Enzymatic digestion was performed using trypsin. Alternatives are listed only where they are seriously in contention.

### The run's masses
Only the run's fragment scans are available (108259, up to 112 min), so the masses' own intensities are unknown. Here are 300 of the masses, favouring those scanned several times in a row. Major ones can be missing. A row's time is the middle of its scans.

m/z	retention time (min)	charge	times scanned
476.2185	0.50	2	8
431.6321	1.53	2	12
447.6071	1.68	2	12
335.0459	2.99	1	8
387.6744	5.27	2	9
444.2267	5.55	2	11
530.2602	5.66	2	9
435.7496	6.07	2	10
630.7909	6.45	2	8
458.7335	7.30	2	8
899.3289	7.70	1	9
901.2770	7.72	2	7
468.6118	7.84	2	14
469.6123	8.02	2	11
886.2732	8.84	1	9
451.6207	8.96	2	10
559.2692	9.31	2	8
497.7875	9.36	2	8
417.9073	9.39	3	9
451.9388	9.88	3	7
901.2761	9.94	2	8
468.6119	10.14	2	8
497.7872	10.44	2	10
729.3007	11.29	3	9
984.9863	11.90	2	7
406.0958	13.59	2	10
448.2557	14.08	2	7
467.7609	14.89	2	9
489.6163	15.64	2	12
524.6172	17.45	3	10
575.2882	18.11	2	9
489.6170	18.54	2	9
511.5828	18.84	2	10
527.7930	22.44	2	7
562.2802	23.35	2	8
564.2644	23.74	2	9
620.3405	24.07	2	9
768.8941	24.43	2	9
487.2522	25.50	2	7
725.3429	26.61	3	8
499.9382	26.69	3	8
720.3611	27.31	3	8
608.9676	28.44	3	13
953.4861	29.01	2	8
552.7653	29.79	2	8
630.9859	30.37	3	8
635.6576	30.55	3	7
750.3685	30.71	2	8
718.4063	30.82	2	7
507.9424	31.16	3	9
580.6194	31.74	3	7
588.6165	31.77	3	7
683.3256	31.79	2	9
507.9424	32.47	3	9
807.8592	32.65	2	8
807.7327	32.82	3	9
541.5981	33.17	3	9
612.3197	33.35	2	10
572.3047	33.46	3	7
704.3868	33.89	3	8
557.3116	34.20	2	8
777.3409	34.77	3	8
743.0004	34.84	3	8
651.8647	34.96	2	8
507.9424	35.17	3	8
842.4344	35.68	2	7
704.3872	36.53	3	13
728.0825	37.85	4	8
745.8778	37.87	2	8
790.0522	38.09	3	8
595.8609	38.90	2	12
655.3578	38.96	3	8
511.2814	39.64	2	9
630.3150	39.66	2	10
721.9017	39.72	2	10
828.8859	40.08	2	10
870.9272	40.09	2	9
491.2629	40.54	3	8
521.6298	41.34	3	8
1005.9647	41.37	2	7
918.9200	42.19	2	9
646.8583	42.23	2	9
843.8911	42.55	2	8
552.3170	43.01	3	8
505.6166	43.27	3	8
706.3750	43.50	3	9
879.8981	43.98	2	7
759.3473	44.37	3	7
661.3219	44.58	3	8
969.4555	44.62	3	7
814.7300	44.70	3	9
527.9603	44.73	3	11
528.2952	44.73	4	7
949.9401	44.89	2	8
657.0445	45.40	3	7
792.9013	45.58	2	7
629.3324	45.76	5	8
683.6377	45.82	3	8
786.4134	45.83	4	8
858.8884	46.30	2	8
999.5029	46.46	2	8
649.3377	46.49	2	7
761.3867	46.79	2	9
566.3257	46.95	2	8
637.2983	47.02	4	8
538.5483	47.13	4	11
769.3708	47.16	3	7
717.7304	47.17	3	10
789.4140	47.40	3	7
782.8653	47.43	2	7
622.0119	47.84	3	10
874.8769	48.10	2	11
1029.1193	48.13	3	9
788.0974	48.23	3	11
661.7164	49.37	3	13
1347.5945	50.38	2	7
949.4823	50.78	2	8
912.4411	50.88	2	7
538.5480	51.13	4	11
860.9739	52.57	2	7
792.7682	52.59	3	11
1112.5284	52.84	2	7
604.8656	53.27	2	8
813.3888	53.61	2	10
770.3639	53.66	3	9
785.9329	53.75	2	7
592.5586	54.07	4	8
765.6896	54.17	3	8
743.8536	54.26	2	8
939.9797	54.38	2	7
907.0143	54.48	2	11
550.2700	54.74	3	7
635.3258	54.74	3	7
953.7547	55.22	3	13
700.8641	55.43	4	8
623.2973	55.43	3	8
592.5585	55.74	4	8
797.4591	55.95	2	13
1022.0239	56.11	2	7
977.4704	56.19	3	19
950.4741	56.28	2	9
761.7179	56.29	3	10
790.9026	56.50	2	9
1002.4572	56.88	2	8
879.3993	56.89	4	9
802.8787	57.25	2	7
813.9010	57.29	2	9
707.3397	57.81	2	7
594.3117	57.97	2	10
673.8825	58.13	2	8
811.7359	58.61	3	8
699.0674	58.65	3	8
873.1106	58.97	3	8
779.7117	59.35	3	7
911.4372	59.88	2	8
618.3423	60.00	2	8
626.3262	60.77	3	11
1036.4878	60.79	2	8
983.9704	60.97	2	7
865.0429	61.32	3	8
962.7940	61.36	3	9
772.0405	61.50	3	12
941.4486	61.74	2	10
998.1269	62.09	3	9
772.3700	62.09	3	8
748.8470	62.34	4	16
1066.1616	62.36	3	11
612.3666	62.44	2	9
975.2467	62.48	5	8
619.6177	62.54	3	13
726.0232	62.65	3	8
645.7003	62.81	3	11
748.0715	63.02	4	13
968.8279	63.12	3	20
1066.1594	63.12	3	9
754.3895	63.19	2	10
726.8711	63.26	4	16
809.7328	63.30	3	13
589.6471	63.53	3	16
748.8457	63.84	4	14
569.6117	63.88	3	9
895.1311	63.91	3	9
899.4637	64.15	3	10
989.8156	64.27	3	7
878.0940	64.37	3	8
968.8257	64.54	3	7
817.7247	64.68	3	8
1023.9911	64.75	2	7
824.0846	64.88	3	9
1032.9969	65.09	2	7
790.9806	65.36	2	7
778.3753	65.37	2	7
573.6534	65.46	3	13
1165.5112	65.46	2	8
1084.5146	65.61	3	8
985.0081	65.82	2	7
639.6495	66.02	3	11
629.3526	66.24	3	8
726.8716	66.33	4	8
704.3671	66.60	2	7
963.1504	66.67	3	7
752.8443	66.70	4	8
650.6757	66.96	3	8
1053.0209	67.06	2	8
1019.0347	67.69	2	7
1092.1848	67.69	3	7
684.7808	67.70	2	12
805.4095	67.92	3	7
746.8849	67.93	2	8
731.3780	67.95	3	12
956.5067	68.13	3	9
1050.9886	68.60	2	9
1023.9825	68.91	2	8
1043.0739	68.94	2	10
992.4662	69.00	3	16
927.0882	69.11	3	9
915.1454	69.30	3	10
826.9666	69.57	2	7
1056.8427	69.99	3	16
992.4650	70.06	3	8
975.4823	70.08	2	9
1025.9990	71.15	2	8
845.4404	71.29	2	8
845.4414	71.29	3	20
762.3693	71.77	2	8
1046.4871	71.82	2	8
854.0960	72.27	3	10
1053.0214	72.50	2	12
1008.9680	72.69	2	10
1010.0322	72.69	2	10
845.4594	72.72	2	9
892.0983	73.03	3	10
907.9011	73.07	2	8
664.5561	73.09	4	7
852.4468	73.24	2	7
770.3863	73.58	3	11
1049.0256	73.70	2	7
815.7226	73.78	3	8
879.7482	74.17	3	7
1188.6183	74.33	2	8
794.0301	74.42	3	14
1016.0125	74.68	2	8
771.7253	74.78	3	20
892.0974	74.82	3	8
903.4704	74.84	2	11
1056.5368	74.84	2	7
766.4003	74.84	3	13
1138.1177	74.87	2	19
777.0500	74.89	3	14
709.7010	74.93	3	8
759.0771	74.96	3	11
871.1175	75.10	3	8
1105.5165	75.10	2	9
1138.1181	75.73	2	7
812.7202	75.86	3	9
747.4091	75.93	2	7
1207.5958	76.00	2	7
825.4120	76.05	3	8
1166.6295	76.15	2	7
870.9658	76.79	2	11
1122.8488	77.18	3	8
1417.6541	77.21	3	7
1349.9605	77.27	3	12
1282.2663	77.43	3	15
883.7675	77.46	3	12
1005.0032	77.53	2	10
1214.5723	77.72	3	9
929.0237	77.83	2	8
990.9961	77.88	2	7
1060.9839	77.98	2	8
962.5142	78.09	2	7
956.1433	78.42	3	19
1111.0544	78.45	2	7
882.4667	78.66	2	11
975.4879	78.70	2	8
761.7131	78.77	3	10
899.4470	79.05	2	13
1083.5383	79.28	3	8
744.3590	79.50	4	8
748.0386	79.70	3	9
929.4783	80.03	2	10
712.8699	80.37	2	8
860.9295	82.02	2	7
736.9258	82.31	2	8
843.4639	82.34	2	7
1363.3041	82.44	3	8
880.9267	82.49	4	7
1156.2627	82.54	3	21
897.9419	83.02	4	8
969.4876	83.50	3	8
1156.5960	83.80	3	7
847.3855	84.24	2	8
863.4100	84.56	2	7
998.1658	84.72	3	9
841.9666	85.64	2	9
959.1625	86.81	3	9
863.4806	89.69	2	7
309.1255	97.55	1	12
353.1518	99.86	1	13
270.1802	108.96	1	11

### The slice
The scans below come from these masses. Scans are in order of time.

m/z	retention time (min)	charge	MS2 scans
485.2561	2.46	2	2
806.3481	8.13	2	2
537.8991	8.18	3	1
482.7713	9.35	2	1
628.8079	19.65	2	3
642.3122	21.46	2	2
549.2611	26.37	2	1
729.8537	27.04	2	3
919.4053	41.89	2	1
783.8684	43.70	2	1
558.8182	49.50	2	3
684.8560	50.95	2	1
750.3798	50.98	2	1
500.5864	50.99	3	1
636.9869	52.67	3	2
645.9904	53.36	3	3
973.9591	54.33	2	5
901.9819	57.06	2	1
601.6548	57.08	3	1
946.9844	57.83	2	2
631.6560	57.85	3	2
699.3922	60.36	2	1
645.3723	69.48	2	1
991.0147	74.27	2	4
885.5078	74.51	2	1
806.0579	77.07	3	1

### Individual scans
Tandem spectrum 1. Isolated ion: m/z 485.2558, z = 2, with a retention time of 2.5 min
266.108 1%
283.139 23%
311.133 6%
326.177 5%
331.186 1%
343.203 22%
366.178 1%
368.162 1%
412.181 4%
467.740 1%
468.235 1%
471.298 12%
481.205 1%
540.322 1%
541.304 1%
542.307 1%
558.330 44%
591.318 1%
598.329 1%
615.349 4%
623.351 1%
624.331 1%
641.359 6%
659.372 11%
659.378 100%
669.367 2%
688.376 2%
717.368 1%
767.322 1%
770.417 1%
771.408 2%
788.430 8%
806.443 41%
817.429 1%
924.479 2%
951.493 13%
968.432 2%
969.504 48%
Ions assigned:
283.139 → a2
311.133 → b2
326.177 → y3-NH3
343.203 → y3
412.181 → b3
471.298 → y4
481.205 → b4-H2O
540.322 → y5-H2O
541.304 → y5-NH3
558.330 → y5
641.359 → y6-H2O
659.378 → y6
788.430 → y7-H2O
806.443 → y7
969.504 → precursor
Sequence: YFTSKPAR [0.99]

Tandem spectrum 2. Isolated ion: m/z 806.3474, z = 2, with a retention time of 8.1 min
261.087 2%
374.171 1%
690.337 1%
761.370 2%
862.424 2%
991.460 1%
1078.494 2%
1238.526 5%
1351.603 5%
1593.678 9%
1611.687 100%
Ions assigned:
261.087 → b2
374.171 → b3
690.337 → y5
761.370 → y6
862.424 → y7
991.460 → y8
1078.494 → y9
1238.526 → y10
1351.603 → y11
1611.687 → precursor
Sequence: EMIC[Carbamidomethyl]SETAEEREK [0.99]

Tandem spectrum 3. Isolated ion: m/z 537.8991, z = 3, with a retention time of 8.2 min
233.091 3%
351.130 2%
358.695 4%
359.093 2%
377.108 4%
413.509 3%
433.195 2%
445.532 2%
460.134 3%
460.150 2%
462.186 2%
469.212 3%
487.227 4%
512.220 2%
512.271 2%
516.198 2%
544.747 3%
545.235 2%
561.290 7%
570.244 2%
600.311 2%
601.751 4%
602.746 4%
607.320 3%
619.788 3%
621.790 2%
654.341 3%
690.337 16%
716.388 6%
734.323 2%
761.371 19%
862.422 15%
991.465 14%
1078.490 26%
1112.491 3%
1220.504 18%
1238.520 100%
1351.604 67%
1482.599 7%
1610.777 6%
The same neutral mass as scan 2, in a different charge state and at about the same time. Recurring here: scan 2's y5, y6, y7, y8, y9, y10 and y11.
Ions assigned:
233.091 → a2
377.108 → internal C[Carbamidomethyl]SE
413.509 → y10³⁺
487.227 → y8-H2O²⁺
516.198 → b4-H2O
561.290 → y4
690.337 → y5
761.371 → y6
862.422 → y7
991.465 → y8
1078.490 → y9
1220.504 → y10-H2O
1238.520 → y10
1351.604 → y11
Sequence: EMIC[Carbamidomethyl]SETAEEREK [0.99]

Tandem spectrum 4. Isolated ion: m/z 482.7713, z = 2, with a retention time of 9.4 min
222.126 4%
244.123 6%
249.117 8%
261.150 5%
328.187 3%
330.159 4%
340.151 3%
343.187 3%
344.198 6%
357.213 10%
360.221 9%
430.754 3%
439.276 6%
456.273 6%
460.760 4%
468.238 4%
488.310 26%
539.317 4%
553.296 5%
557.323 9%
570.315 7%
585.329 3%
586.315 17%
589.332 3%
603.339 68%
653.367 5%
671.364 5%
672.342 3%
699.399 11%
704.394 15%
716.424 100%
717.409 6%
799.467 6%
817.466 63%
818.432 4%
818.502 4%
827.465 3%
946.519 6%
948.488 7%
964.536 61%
Ions assigned:
244.123 → y2-NH3
249.117 → b2
261.150 → y2
344.198 → b3-H2O
360.221 → y3
488.310 → y4
585.329 → y5-H2O
586.315 → y5-NH3
603.339 → y5
699.399 → y6-NH3
704.394 → b6
716.424 → y6
799.467 → y7-H2O
817.466 → y7
818.432 → b7
964.536 → precursor
Sequence: FTIDKVNK [0.99]

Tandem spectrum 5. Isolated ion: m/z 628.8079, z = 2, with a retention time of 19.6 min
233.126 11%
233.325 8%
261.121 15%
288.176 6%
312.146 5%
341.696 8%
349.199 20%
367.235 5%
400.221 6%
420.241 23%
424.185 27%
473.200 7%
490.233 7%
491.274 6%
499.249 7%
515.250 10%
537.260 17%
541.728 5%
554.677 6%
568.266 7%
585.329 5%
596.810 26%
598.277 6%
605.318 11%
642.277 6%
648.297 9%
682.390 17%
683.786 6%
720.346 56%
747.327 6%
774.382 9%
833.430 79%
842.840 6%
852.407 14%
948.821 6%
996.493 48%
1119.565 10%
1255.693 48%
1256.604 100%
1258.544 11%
Ions assigned:
233.126 → a2
261.121 → b2
349.199 → y3
420.241 → y4
424.185 → b3
490.233 → y9-NH3²⁺
491.274 → y5
596.810 → precursor-CH4SO²⁺
605.318 → y6
720.346 → y7
833.430 → y8
996.493 → y9
1256.604 → precursor
Sequence: M[Oxidation]IYLDNAATTK [0.99]

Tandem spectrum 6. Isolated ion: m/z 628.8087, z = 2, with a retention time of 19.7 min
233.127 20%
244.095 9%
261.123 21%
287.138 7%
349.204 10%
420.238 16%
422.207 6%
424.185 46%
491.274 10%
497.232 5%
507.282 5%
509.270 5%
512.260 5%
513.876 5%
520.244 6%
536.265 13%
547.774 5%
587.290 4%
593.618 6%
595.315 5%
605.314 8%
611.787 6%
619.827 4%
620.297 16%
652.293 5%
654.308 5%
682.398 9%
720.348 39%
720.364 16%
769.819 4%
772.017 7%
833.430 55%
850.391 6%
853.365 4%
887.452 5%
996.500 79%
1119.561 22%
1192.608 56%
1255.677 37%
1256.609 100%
The same precursor as scan 5 and at about the same time. Recurring here: that scan's b3, y3, y4, y5, y6, y7, y8 and y9.
Ions assigned:
233.127 → a2
261.123 → b2
349.204 → y3
420.238 → y4
424.185 → b3
491.274 → y5
605.314 → y6
620.297 → precursor-NH3²⁺
652.293 → b5
720.348 → y7
833.430 → y8
996.500 → y9
1256.609 → precursor
Sequence: M[Oxidation]IYLDNAATTK [0.99]

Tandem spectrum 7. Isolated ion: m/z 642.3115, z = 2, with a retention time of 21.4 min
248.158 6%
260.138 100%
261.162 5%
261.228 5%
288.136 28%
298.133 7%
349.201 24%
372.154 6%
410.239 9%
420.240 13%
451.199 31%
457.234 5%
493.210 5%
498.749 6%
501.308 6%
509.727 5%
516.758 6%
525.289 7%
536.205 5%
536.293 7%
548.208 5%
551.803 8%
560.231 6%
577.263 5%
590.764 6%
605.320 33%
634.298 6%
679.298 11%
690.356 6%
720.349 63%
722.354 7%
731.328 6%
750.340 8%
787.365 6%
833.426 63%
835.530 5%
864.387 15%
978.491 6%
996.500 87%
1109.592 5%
Compared with scan 6, this peptide measures about 27.01 Da heavier. Shared peaks include scan 6's y3, y4, y6, y7, y8 and y9. Shifted by that mass: scan 6's b2 to 288.136, b3 to 451.199, b5 to 679.298.
Ions assigned:
248.158 → y2
260.138 → a2
288.136 → b2
349.201 → y3
420.240 → y4
451.199 → b3
498.749 → y9²⁺
605.320 → y6
679.298 → b5
720.349 → y7
833.426 → y8
864.387 → b7
978.491 → y9-H2O
996.500 → y9
1109.592 → y10
Sequence: [Carbamyl]-MIYLDNAATTK [0.85]

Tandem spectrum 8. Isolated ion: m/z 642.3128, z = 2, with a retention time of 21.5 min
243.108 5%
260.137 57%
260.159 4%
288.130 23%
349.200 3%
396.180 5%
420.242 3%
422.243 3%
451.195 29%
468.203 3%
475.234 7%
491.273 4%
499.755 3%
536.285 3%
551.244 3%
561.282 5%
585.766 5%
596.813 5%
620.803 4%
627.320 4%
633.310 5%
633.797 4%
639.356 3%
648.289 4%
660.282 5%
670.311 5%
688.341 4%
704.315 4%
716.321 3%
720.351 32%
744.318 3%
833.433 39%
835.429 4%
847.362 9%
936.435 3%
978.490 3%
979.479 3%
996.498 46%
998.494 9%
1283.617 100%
Same precursor as scan 7 and at about the same time. Shared peaks include that scan's b2, b3, y3, y4, y7, y8 and y9.
Ions assigned:
260.137 → a2
288.130 → b2
349.200 → y3
420.242 → y4
451.195 → b3
491.273 → y5
633.310 → precursor-H2O²⁺
633.797 → precursor-NH3²⁺
720.351 → y7
833.433 → y8
847.362 → b7-NH3
978.490 → y9-H2O
979.479 → y9-NH3
996.498 → y9
1283.617 → precursor
Sequence: [Carbamyl]-MIYLDNAATTK [0.65]

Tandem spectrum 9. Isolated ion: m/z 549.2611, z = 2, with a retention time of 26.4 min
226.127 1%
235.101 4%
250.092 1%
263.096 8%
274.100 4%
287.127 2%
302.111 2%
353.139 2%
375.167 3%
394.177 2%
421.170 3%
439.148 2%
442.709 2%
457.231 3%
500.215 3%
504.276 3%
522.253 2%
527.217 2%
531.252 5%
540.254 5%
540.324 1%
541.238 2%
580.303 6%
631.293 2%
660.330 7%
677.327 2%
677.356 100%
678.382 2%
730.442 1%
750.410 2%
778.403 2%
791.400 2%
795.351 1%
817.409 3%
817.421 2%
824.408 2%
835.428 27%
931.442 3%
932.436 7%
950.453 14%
Ions assigned:
263.096 → b2
274.100 → internal DGT
302.111 → b3-H2O
421.170 → b4
500.215 → b5-H2O
540.254 → precursor-H2O²⁺
580.303 → y4
660.330 → y5-NH3
677.356 → y5
778.403 → y6
817.421 → y7-H2O
835.428 → y7
932.436 → y8-H2O
950.453 → y8
Sequence: FDGTPLYER [0.95]

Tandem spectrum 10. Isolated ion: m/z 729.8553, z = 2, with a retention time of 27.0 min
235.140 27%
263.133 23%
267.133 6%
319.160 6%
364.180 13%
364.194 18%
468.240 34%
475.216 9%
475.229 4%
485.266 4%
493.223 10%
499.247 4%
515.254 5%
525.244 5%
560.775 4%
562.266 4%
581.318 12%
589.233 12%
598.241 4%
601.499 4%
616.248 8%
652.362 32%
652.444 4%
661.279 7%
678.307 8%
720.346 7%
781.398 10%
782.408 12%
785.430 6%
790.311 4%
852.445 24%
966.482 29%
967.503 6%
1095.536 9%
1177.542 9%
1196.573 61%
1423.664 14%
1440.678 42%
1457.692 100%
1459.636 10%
Ions assigned:
235.140 → a2
263.133 → b2
364.180 → b3
468.240 → y4
475.216 → b4-H2O
475.229 → y9-NH3²⁺
493.223 → b4
581.318 → y5
652.362 → y6
661.279 → b6-NH3
678.307 → b6
781.398 → y7
790.311 → b7-NH3
852.445 → y8
966.482 → y9
1095.536 → y10
1196.573 → y11
Sequence: YVTENAEAIYGTK [0.99]

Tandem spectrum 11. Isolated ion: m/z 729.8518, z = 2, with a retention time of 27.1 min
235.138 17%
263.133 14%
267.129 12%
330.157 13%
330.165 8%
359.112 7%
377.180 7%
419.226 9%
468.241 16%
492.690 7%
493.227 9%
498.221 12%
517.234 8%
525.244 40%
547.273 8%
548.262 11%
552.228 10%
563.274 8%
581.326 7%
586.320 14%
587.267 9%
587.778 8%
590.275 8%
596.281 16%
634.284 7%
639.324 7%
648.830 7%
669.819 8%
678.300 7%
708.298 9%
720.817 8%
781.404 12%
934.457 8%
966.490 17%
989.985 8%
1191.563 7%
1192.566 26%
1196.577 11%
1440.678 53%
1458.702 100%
The same precursor as scan 10 and at about the same time. Recurring here: that scan's b2, b4, b6, y4, y5, y7, y9 and y11.
Ions assigned:
235.138 → a2
263.133 → b2
468.241 → y4
493.227 → b4
548.262 → y10²⁺
581.326 → y5
590.275 → y11-NH3²⁺
639.324 → y12-H2O²⁺
678.300 → b6
781.404 → y7
966.490 → y9
1196.577 → y11
1458.702 → precursor
Sequence: YVTENAEAIYGTK [0.99]

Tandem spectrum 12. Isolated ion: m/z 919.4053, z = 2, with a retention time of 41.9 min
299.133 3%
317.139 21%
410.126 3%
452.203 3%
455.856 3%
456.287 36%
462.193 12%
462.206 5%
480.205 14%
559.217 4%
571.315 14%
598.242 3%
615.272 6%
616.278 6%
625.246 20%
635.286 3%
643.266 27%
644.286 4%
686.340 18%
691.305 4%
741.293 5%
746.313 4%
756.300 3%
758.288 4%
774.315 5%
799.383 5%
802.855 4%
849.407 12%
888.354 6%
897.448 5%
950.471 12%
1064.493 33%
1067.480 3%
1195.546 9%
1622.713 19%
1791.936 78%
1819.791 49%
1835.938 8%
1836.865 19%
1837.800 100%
Ions assigned:
299.133 → b3-H2O
317.139 → b3
456.287 → y4
462.193 → b4-H2O
480.205 → b4
559.217 → internal TYYM
571.315 → y5
615.272 → a5
625.246 → b5-H2O
643.266 → b5
686.340 → y6
746.313 → a6
756.300 → b6-H2O
774.315 → b6
802.855 → y13-H2O²⁺
849.407 → y7
888.354 → b7
950.471 → y8
1064.493 → y9
1195.546 → y10
1622.713 → y13
1837.800 → precursor
Sequence: TNTYYMNTYDDPAIR [0.99]

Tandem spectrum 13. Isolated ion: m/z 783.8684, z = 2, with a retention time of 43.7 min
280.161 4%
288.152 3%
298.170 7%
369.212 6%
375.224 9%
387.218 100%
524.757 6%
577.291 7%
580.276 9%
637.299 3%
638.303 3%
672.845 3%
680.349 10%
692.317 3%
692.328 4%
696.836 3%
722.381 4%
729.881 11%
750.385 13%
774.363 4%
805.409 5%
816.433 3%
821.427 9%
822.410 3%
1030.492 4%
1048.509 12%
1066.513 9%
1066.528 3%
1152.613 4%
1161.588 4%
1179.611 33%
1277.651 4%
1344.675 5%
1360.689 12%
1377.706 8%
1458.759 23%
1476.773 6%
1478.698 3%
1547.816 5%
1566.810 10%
Ions assigned:
288.152 → b3
375.224 → y3
577.291 → y5
692.328 → y6
774.363 → precursor-H2O²⁺
805.409 → y7
1478.698 → y13
Sequence: SSLSEEQLDAMVEK selected as M+1 [0.90]

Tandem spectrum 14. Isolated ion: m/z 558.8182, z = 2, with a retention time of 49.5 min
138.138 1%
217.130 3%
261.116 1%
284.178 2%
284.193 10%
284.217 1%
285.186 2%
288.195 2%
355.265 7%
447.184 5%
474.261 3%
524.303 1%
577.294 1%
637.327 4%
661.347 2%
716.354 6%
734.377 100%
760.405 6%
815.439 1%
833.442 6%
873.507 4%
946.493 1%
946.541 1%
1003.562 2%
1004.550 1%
Ions assigned:
284.193 → b3
447.184 → internal PYGE
474.261 → y4
637.327 → y5
716.354 → y6-H2O
734.377 → y6
815.439 → y7-H2O
833.442 → y7
946.541 → y8
1003.562 → y9
Sequence: LGLVPYGEIR [0.99]

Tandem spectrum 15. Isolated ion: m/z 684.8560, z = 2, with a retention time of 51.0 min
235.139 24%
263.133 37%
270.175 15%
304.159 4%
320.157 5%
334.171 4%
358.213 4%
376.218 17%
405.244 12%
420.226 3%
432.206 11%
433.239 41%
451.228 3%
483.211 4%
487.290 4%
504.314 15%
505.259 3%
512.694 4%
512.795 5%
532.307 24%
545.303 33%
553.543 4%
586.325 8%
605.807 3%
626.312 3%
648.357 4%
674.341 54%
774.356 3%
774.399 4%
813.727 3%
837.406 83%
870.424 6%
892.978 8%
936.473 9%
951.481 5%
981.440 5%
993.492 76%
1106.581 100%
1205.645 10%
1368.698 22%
Ions assigned:
235.139 → a2
263.133 → b2
304.159 → y2
320.157 → internal GVY
358.213 → b3-H2O
376.218 → b3
405.244 → a4
433.239 → b4
504.314 → a5
505.259 → internal VYEL
532.307 → b5
545.303 → y4
674.341 → y5
837.406 → y6
936.473 → y7
993.492 → y8
1106.581 → y9
1205.645 → y10
1368.698 → precursor
Sequence: YVLGVYELQER [0.99]

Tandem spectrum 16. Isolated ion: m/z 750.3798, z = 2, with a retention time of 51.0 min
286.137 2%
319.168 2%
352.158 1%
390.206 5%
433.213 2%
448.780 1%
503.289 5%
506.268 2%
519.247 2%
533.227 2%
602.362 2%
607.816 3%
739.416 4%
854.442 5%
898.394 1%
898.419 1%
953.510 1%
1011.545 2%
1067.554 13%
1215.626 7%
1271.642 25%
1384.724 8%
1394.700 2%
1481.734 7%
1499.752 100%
Ions assigned:
286.137 → b3
319.168 → y3
352.158 → internal VDH
390.206 → y4
433.213 → b4
503.289 → y5
602.362 → y6
607.816 → y12²⁺
739.416 → y7
854.442 → y8
898.394 → b9
953.510 → y9
1067.554 → y11
1271.642 → y13
1384.724 → y14
1499.752 → precursor
Sequence: DIGFGGVDHVLASGR [0.99]

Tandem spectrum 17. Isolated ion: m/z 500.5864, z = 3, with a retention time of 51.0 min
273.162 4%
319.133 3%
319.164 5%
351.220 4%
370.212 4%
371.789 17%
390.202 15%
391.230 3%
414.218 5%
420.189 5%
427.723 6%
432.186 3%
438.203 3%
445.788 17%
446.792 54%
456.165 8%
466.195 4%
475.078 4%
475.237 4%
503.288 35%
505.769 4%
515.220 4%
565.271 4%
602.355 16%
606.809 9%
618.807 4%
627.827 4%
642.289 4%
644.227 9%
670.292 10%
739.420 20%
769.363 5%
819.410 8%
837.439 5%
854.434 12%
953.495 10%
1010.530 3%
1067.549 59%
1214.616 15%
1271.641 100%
The same neutral mass as scan 16, in a different charge state and at about the same time. Shared peaks include scan 16's y4, y5, y6, y7, y8, y9, y11 and y13.
Ions assigned:
319.164 → y3
370.212 → y7²⁺
390.202 → y4
427.723 → y8²⁺
503.288 → y5
505.769 → y10²⁺
602.355 → y6
739.420 → y7
854.434 → y8
953.495 → y9
1010.530 → y10
1067.549 → y11
1214.616 → y12
1271.641 → y13
Sequence: DIGFGGVDHVLASGR [0.99]

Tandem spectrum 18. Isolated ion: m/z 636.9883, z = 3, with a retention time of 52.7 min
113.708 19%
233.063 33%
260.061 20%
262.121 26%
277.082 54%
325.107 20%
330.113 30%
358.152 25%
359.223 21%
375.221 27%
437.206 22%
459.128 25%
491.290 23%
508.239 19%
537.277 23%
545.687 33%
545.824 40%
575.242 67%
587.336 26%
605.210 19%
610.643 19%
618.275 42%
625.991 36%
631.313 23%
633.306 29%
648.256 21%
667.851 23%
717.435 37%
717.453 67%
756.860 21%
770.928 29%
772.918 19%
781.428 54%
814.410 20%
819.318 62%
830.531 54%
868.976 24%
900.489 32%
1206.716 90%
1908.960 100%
Ions assigned:
277.082 → b2
330.113 → b3-H2O
359.223 → y6²⁺
491.290 → y4
545.824 → y9²⁺
575.242 → b5
587.336 → y5-NH3
631.313 → precursor-NH3³⁺
667.851 → y11²⁺
717.453 → y6
772.918 → y13-NH3²⁺
781.428 → y13²⁺
819.318 → b7
830.531 → y7
1908.960 → precursor
Sequence: M[Oxidation]EANLEDPYILITDKK [0.90]

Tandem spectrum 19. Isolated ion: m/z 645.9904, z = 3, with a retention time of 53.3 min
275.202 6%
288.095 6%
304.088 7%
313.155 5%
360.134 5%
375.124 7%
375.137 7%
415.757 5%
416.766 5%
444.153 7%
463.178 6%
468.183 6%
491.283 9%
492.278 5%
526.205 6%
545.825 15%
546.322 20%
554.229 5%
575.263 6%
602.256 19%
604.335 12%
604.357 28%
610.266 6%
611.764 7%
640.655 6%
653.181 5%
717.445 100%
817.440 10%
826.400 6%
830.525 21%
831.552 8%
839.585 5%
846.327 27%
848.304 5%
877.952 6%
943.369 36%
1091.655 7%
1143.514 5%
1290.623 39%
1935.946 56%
Compared with scan 18, the neutral mass is about 27.01 Da heavier. The peaks in common include scan 18's y4, y6, y7 and y9²⁺. Shifted by that mass: that scan's b5 to 602.256, b7 to 846.327.
Ions assigned:
275.202 → y2
375.137 → b3
491.283 → y4
545.825 → y9²⁺
602.256 → b5
604.357 → y5
717.445 → y6
830.525 → y7
846.327 → b7
943.369 → b8
Sequence: [Carbamyl]-MEANLEDPYILITDKK [0.85]

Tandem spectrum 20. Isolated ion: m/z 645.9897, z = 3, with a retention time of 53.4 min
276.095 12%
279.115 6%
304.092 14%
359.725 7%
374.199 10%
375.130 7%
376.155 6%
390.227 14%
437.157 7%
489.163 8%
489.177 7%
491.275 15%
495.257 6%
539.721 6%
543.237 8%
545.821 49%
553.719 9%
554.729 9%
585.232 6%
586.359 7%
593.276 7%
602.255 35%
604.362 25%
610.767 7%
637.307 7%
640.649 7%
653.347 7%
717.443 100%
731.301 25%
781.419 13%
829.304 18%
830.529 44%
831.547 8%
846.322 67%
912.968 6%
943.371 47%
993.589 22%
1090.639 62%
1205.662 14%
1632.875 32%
Same precursor as scan 19 and at about the same time. Shared peaks include scan 19's b5, b7, b8, y4, y5, y6, y7 and y9²⁺.
Ions assigned:
276.095 → a2
304.092 → b2
375.130 → b3
390.227 → y3
489.177 → b4
491.275 → y4
545.821 → y9²⁺
585.232 → b5-NH3
586.359 → y5-H2O
602.255 → b5
604.362 → y5
717.443 → y6
731.301 → b6
781.419 → y13²⁺
829.304 → b7-NH3
830.529 → y7
846.322 → b7
943.371 → b8
993.589 → y8
1090.639 → y9
1205.662 → y10
1632.875 → y14
Sequence: [Carbamyl]-MEANLEDPYILITDKK [0.80]

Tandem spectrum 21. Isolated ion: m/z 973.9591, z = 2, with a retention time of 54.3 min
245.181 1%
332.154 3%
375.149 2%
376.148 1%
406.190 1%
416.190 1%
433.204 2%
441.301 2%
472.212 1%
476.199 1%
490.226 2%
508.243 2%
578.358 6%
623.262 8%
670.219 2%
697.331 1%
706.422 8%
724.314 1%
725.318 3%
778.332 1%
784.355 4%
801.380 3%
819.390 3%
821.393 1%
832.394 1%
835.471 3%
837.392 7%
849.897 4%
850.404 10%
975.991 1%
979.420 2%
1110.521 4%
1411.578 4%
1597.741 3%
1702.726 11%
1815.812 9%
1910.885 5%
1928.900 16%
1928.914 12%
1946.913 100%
Ions assigned:
245.181 → y2
332.154 → b3-H2O
375.149 → internal TTGD
433.204 → b4-H2O
441.301 → y4
490.226 → b5-H2O
508.243 → b5
578.358 → y5
623.262 → b6
706.422 → y6
724.314 → b7
819.390 → b8-H2O
835.471 → y7
837.392 → b8
849.897 → y15²⁺
979.420 → b9-H2O
1110.521 → y9
1597.741 → y14
1702.726 → b15
1815.812 → b16
1946.913 → precursor
Sequence: FTTTGDTIC[Carbamidomethyl]DEQHPVIL [0.99]

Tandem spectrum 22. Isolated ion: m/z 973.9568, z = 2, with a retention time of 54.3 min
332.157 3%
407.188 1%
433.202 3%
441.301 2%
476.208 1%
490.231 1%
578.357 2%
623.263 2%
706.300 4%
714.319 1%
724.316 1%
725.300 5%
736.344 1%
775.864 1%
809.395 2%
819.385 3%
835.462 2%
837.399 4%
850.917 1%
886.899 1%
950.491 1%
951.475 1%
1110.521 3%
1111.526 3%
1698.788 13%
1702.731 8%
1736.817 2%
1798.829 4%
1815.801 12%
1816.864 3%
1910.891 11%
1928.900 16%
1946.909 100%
The same precursor as scan 21 and at about the same time. Recurring here: that scan's b7, b8, b15, b16, y4, y5, y7 and y9.
Ions assigned:
332.157 → b3-H2O
433.202 → b4-H2O
441.301 → y4
490.231 → b5-H2O
578.357 → y5
623.263 → b6
706.300 → b7-H2O
724.316 → b7
809.395 → a8
819.385 → b8-H2O
835.462 → y7
837.399 → b8
950.491 → y8
1110.521 → y9
1111.526 → y9 iso1
1698.788 → y15
1702.731 → b15
1815.801 → b16
1946.909 → precursor
Sequence: FTTTGDTIC[Carbamidomethyl]DEQHPVIL [0.99]

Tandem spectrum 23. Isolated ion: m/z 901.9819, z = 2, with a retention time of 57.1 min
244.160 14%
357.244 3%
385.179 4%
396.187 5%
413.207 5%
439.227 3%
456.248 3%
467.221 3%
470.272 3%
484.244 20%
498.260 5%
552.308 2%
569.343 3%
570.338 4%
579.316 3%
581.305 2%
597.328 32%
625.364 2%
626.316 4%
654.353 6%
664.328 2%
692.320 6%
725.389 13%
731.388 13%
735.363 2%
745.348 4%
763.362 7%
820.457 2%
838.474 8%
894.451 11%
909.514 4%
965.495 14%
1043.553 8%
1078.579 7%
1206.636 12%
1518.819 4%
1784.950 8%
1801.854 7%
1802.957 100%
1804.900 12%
Ions assigned:
244.160 → y2
357.244 → y3
396.187 → b5-NH3
413.207 → b5
467.221 → b6-NH3
484.244 → b6
579.316 → b7-H2O
597.328 → b7
654.353 → b8
725.389 → b9
731.388 → y7
820.457 → b10-H2O
838.474 → b10
894.451 → y8
909.514 → b11
965.495 → y9
1078.579 → y10
1206.636 → y12
1518.819 → y15
1802.957 → precursor
Sequence: VGGAQAIGALAYGTESIPK [0.99]

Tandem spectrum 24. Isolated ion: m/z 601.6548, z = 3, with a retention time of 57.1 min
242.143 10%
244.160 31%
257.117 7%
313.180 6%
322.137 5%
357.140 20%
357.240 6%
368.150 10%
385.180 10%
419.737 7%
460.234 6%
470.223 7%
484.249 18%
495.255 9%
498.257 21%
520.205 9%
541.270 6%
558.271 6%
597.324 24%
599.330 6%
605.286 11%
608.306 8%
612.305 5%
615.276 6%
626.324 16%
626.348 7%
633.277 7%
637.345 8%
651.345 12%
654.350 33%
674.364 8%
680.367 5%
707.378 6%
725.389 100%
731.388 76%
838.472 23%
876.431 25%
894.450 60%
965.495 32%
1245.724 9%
The same neutral mass as scan 23, at another charge and at about the same time. Recurring here: that scan's b6, b8, b9, b10, y7, y8 and y9.
Ions assigned:
322.137 → internal YGT
484.249 → b6
654.350 → b8
674.364 → y6
707.378 → b9-H2O
725.389 → b9
731.388 → y7
838.472 → b10
894.450 → y8
965.495 → y9
Sequence: VGGAQAIGALAYGTESIPK [0.90]

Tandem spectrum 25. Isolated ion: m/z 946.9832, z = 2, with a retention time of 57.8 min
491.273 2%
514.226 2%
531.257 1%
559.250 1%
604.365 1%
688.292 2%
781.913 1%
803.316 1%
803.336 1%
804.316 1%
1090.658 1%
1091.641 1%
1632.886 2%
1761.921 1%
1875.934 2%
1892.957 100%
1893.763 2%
Relative to scan 19, the neutral mass is about 43.00 Da lighter. Shared peaks include scan 19's y4 and y5. Moved by the same mass: that scan's b5 to 559.250, b7 to 803.316.
Ions assigned:
491.273 → y4
531.257 → a5
559.250 → b5
604.365 → y5
688.292 → b6
803.316 → b7
1090.658 → y9
1632.886 → y14
1761.921 → y15
1892.957 → precursor
Sequence: MEANLEDPYILITDKK [0.90]

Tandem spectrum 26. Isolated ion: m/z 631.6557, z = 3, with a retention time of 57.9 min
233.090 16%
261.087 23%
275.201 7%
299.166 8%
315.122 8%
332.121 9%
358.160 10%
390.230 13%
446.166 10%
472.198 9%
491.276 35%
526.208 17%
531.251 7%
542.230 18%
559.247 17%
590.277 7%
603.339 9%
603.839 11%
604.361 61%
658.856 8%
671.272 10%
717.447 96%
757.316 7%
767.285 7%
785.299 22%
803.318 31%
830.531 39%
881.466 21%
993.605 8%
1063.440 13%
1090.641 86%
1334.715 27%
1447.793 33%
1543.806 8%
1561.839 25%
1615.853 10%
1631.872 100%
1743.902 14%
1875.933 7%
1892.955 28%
The same neutral mass as scan 25, in a different charge state and at about the same time. Recurring here: scan 25's b5, b7, y4, y5 and y9.
Ions assigned:
233.090 → a2
261.087 → b2
275.201 → y2
332.121 → b3
358.160 → internal LED
390.230 → y3
446.166 → b4
472.198 → internal NLED
491.276 → y4
542.230 → b5-NH3
559.247 → b5
603.339 → y10²⁺
603.839 → y10²⁺ iso1
604.361 → y5
658.856 → y11-H2O²⁺
671.272 → b6-NH3
717.447 → y6
785.299 → b7-H2O
803.318 → b7
830.531 → y7
881.466 → y15²⁺
993.605 → y8
1063.440 → b9
1090.641 → y9
1334.715 → y11
1447.793 → y12
1543.806 → y13-H2O
1561.839 → y13
1615.853 → y14-NH3
1743.902 → y15-H2O
1892.955 → precursor
Sequence: MEANLEDPYILITDKK [0.99]

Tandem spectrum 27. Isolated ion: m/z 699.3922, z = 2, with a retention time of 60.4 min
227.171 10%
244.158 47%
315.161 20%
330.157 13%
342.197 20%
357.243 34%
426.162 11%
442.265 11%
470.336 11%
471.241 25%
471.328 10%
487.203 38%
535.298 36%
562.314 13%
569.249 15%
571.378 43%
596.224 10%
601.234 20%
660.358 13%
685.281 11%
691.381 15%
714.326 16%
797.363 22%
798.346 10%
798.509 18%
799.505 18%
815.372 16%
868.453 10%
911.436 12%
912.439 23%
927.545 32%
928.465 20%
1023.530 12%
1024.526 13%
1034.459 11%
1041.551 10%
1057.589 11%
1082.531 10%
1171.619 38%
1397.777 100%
Ions assigned:
227.171 → b2
342.197 → b3
357.243 → y3
442.265 → internal NLTL
470.336 → y4
471.241 → b4
487.203 → internal LDEE
571.378 → y5
714.326 → b6
798.509 → y7
911.436 → b8-NH3
927.545 → y8
928.465 → b8
1023.530 → b9-H2O
1024.526 → b9-NH3
1041.551 → b9
1171.619 → y10
1397.777 → precursor
Sequence: ILDEENLTLLPK [0.99]

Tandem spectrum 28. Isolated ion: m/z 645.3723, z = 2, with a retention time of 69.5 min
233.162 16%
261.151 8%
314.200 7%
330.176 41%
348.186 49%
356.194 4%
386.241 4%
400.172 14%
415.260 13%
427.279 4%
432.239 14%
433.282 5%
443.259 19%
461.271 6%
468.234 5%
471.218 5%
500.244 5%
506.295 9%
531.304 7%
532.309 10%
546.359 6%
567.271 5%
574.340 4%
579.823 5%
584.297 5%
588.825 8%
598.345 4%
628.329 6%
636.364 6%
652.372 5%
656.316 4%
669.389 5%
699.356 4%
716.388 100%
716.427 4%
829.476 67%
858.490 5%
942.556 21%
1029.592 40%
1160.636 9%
Ions assigned:
233.162 → a2
330.176 → b3-H2O
348.186 → b3
432.239 → y4
443.259 → b4-H2O
461.271 → b4
506.295 → y10-H2O²⁺
531.304 → y5
579.823 → y11-H2O²⁺
588.825 → y11²⁺
628.329 → y6-NH3
636.364 → precursor-H2O²⁺
699.356 → y7-NH3
716.388 → y7
829.476 → y8
858.490 → b8
942.556 → y9
1029.592 → y10
Sequence: LFSLLANVADVK [0.99]

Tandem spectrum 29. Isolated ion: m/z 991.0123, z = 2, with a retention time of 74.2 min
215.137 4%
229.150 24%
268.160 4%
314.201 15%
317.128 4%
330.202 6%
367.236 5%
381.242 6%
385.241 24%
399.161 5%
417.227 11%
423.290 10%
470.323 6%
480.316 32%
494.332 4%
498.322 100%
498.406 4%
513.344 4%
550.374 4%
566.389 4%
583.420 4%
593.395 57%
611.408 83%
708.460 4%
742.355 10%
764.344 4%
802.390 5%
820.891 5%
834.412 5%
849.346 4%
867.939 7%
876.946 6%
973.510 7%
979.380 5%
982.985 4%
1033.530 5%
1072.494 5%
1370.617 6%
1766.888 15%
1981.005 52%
Ions assigned:
215.137 → b2
229.150 → y2
314.201 → b3
330.202 → y3
367.236 → b4-H2O
385.241 → b4
417.227 → y4
480.316 → b5-H2O
498.322 → b5
593.395 → b6-H2O
611.408 → b6
708.460 → b7
742.355 → y13²⁺
834.412 → y15²⁺
867.939 → b16-H2O²⁺
876.946 → b16²⁺
1370.617 → y12
1766.888 → y16
1981.005 → precursor
Sequence: TIVALLPDSGDRYYSTPL [0.99]

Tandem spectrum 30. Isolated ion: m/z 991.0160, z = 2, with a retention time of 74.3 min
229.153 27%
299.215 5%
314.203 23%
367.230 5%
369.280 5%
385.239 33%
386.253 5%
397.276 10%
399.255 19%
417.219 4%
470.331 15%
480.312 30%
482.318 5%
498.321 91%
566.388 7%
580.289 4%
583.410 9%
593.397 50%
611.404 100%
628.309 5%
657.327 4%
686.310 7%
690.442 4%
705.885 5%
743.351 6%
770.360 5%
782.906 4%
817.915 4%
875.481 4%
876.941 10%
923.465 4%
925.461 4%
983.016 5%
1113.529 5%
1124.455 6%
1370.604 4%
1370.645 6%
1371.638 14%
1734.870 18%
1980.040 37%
The same precursor as scan 29 and at about the same time. The peaks in common include scan 29's b3, b4, b5, b6, b16²⁺, y2 and y12.
Ions assigned:
229.153 → y2
314.203 → b3
367.230 → b4-H2O
385.239 → b4
397.276 → internal IVAL
470.331 → a5
480.312 → b5-H2O
498.321 → b5
580.289 → y5
583.410 → a6
593.397 → b6-H2O
611.404 → b6
690.442 → b7-H2O
743.351 → y6
876.941 → b16²⁺
925.461 → b17²⁺
1370.604 → y12
Sequence: TIVALLPDSGDRYYSTPL [0.99]

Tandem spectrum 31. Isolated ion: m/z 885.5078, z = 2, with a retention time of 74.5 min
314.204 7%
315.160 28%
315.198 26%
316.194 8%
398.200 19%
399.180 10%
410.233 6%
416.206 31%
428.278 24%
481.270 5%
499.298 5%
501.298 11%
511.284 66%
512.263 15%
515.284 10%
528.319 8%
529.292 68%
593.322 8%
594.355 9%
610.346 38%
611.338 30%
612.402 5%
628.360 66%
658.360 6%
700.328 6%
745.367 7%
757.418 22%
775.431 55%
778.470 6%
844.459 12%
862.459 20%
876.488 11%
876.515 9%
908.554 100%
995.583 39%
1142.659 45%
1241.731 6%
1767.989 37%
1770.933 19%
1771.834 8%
Ions assigned:
314.204 → internal VTL
315.160 → b3
315.198 → y3
398.200 → b4-H2O
399.180 → b4-NH3
416.206 → b4
428.278 → y4
481.270 → internal PAQAI
501.298 → a5
511.284 → b5-H2O
512.263 → b5-NH3
529.292 → b5
594.355 → internal PAQAIL
610.346 → b6-H2O
611.338 → b6-NH3
612.402 → y6
628.360 → b6
757.418 → b7-H2O
775.431 → b7
844.459 → b8-H2O
862.459 → b8
876.515 → precursor-H2O²⁺
908.554 → y9
995.583 → y10
1142.659 → y11
1241.731 → y12
Sequence: TNVTLVFSPAQAILPAK [0.99]

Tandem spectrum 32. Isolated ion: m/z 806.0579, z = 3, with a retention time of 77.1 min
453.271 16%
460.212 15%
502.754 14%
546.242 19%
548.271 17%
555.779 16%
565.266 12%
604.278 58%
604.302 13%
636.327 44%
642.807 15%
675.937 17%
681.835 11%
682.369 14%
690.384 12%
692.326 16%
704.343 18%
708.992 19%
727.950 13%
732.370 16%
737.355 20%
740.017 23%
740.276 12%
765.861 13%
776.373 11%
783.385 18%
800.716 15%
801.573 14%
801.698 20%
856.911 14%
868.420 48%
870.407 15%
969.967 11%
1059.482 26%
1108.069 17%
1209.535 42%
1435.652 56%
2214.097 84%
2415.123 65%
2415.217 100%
Ions assigned:
555.779 → y9²⁺
604.302 → y10²⁺
636.327 → y5
704.343 → b6
765.861 → b13-H2O²⁺
783.385 → y13²⁺
856.911 → y14²⁺
868.420 → y7
969.967 → y16-H2O²⁺
1435.652 → b12
Sequence: VVTC[Carbamidomethyl]MIFKDDPEITMFDLNK [0.90]

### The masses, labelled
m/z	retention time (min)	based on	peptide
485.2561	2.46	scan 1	YFTSKPAR
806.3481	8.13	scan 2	EMIC[Carbamidomethyl]SETAEEREK
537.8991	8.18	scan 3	EMIC[Carbamidomethyl]SETAEEREK
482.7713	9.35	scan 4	FTIDKVNK
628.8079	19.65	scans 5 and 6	M[Oxidation]IYLDNAATTK
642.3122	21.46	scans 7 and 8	[Carbamyl]-MIYLDNAATTK
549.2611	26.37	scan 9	FDGTPLYER
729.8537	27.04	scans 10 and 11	YVTENAEAIYGTK
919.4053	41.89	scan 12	TNTYYMNTYDDPAIR
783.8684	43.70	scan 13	SSLSEEQLDAMVEK selected as M+1
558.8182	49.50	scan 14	LGLVPYGEIR
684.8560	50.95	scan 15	YVLGVYELQER
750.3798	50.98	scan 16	DIGFGGVDHVLASGR
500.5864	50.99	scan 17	DIGFGGVDHVLASGR
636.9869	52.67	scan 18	M[Oxidation]EANLEDPYILITDKK
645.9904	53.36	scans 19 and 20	[Carbamyl]-MEANLEDPYILITDKK
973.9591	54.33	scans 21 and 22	FTTTGDTIC[Carbamidomethyl]DEQHPVIL
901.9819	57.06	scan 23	VGGAQAIGALAYGTESIPK
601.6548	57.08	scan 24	VGGAQAIGALAYGTESIPK
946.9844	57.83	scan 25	MEANLEDPYILITDKK
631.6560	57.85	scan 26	MEANLEDPYILITDKK
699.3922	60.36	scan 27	ILDEENLTLLPK
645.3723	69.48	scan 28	LFSLLANVADVK
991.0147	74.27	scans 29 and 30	TIVALLPDSGDRYYSTPL
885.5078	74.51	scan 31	TNVTLVFSPAQAILPAK
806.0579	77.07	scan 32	VVTC[Carbamidomethyl]MIFKDDPEITMFDLNK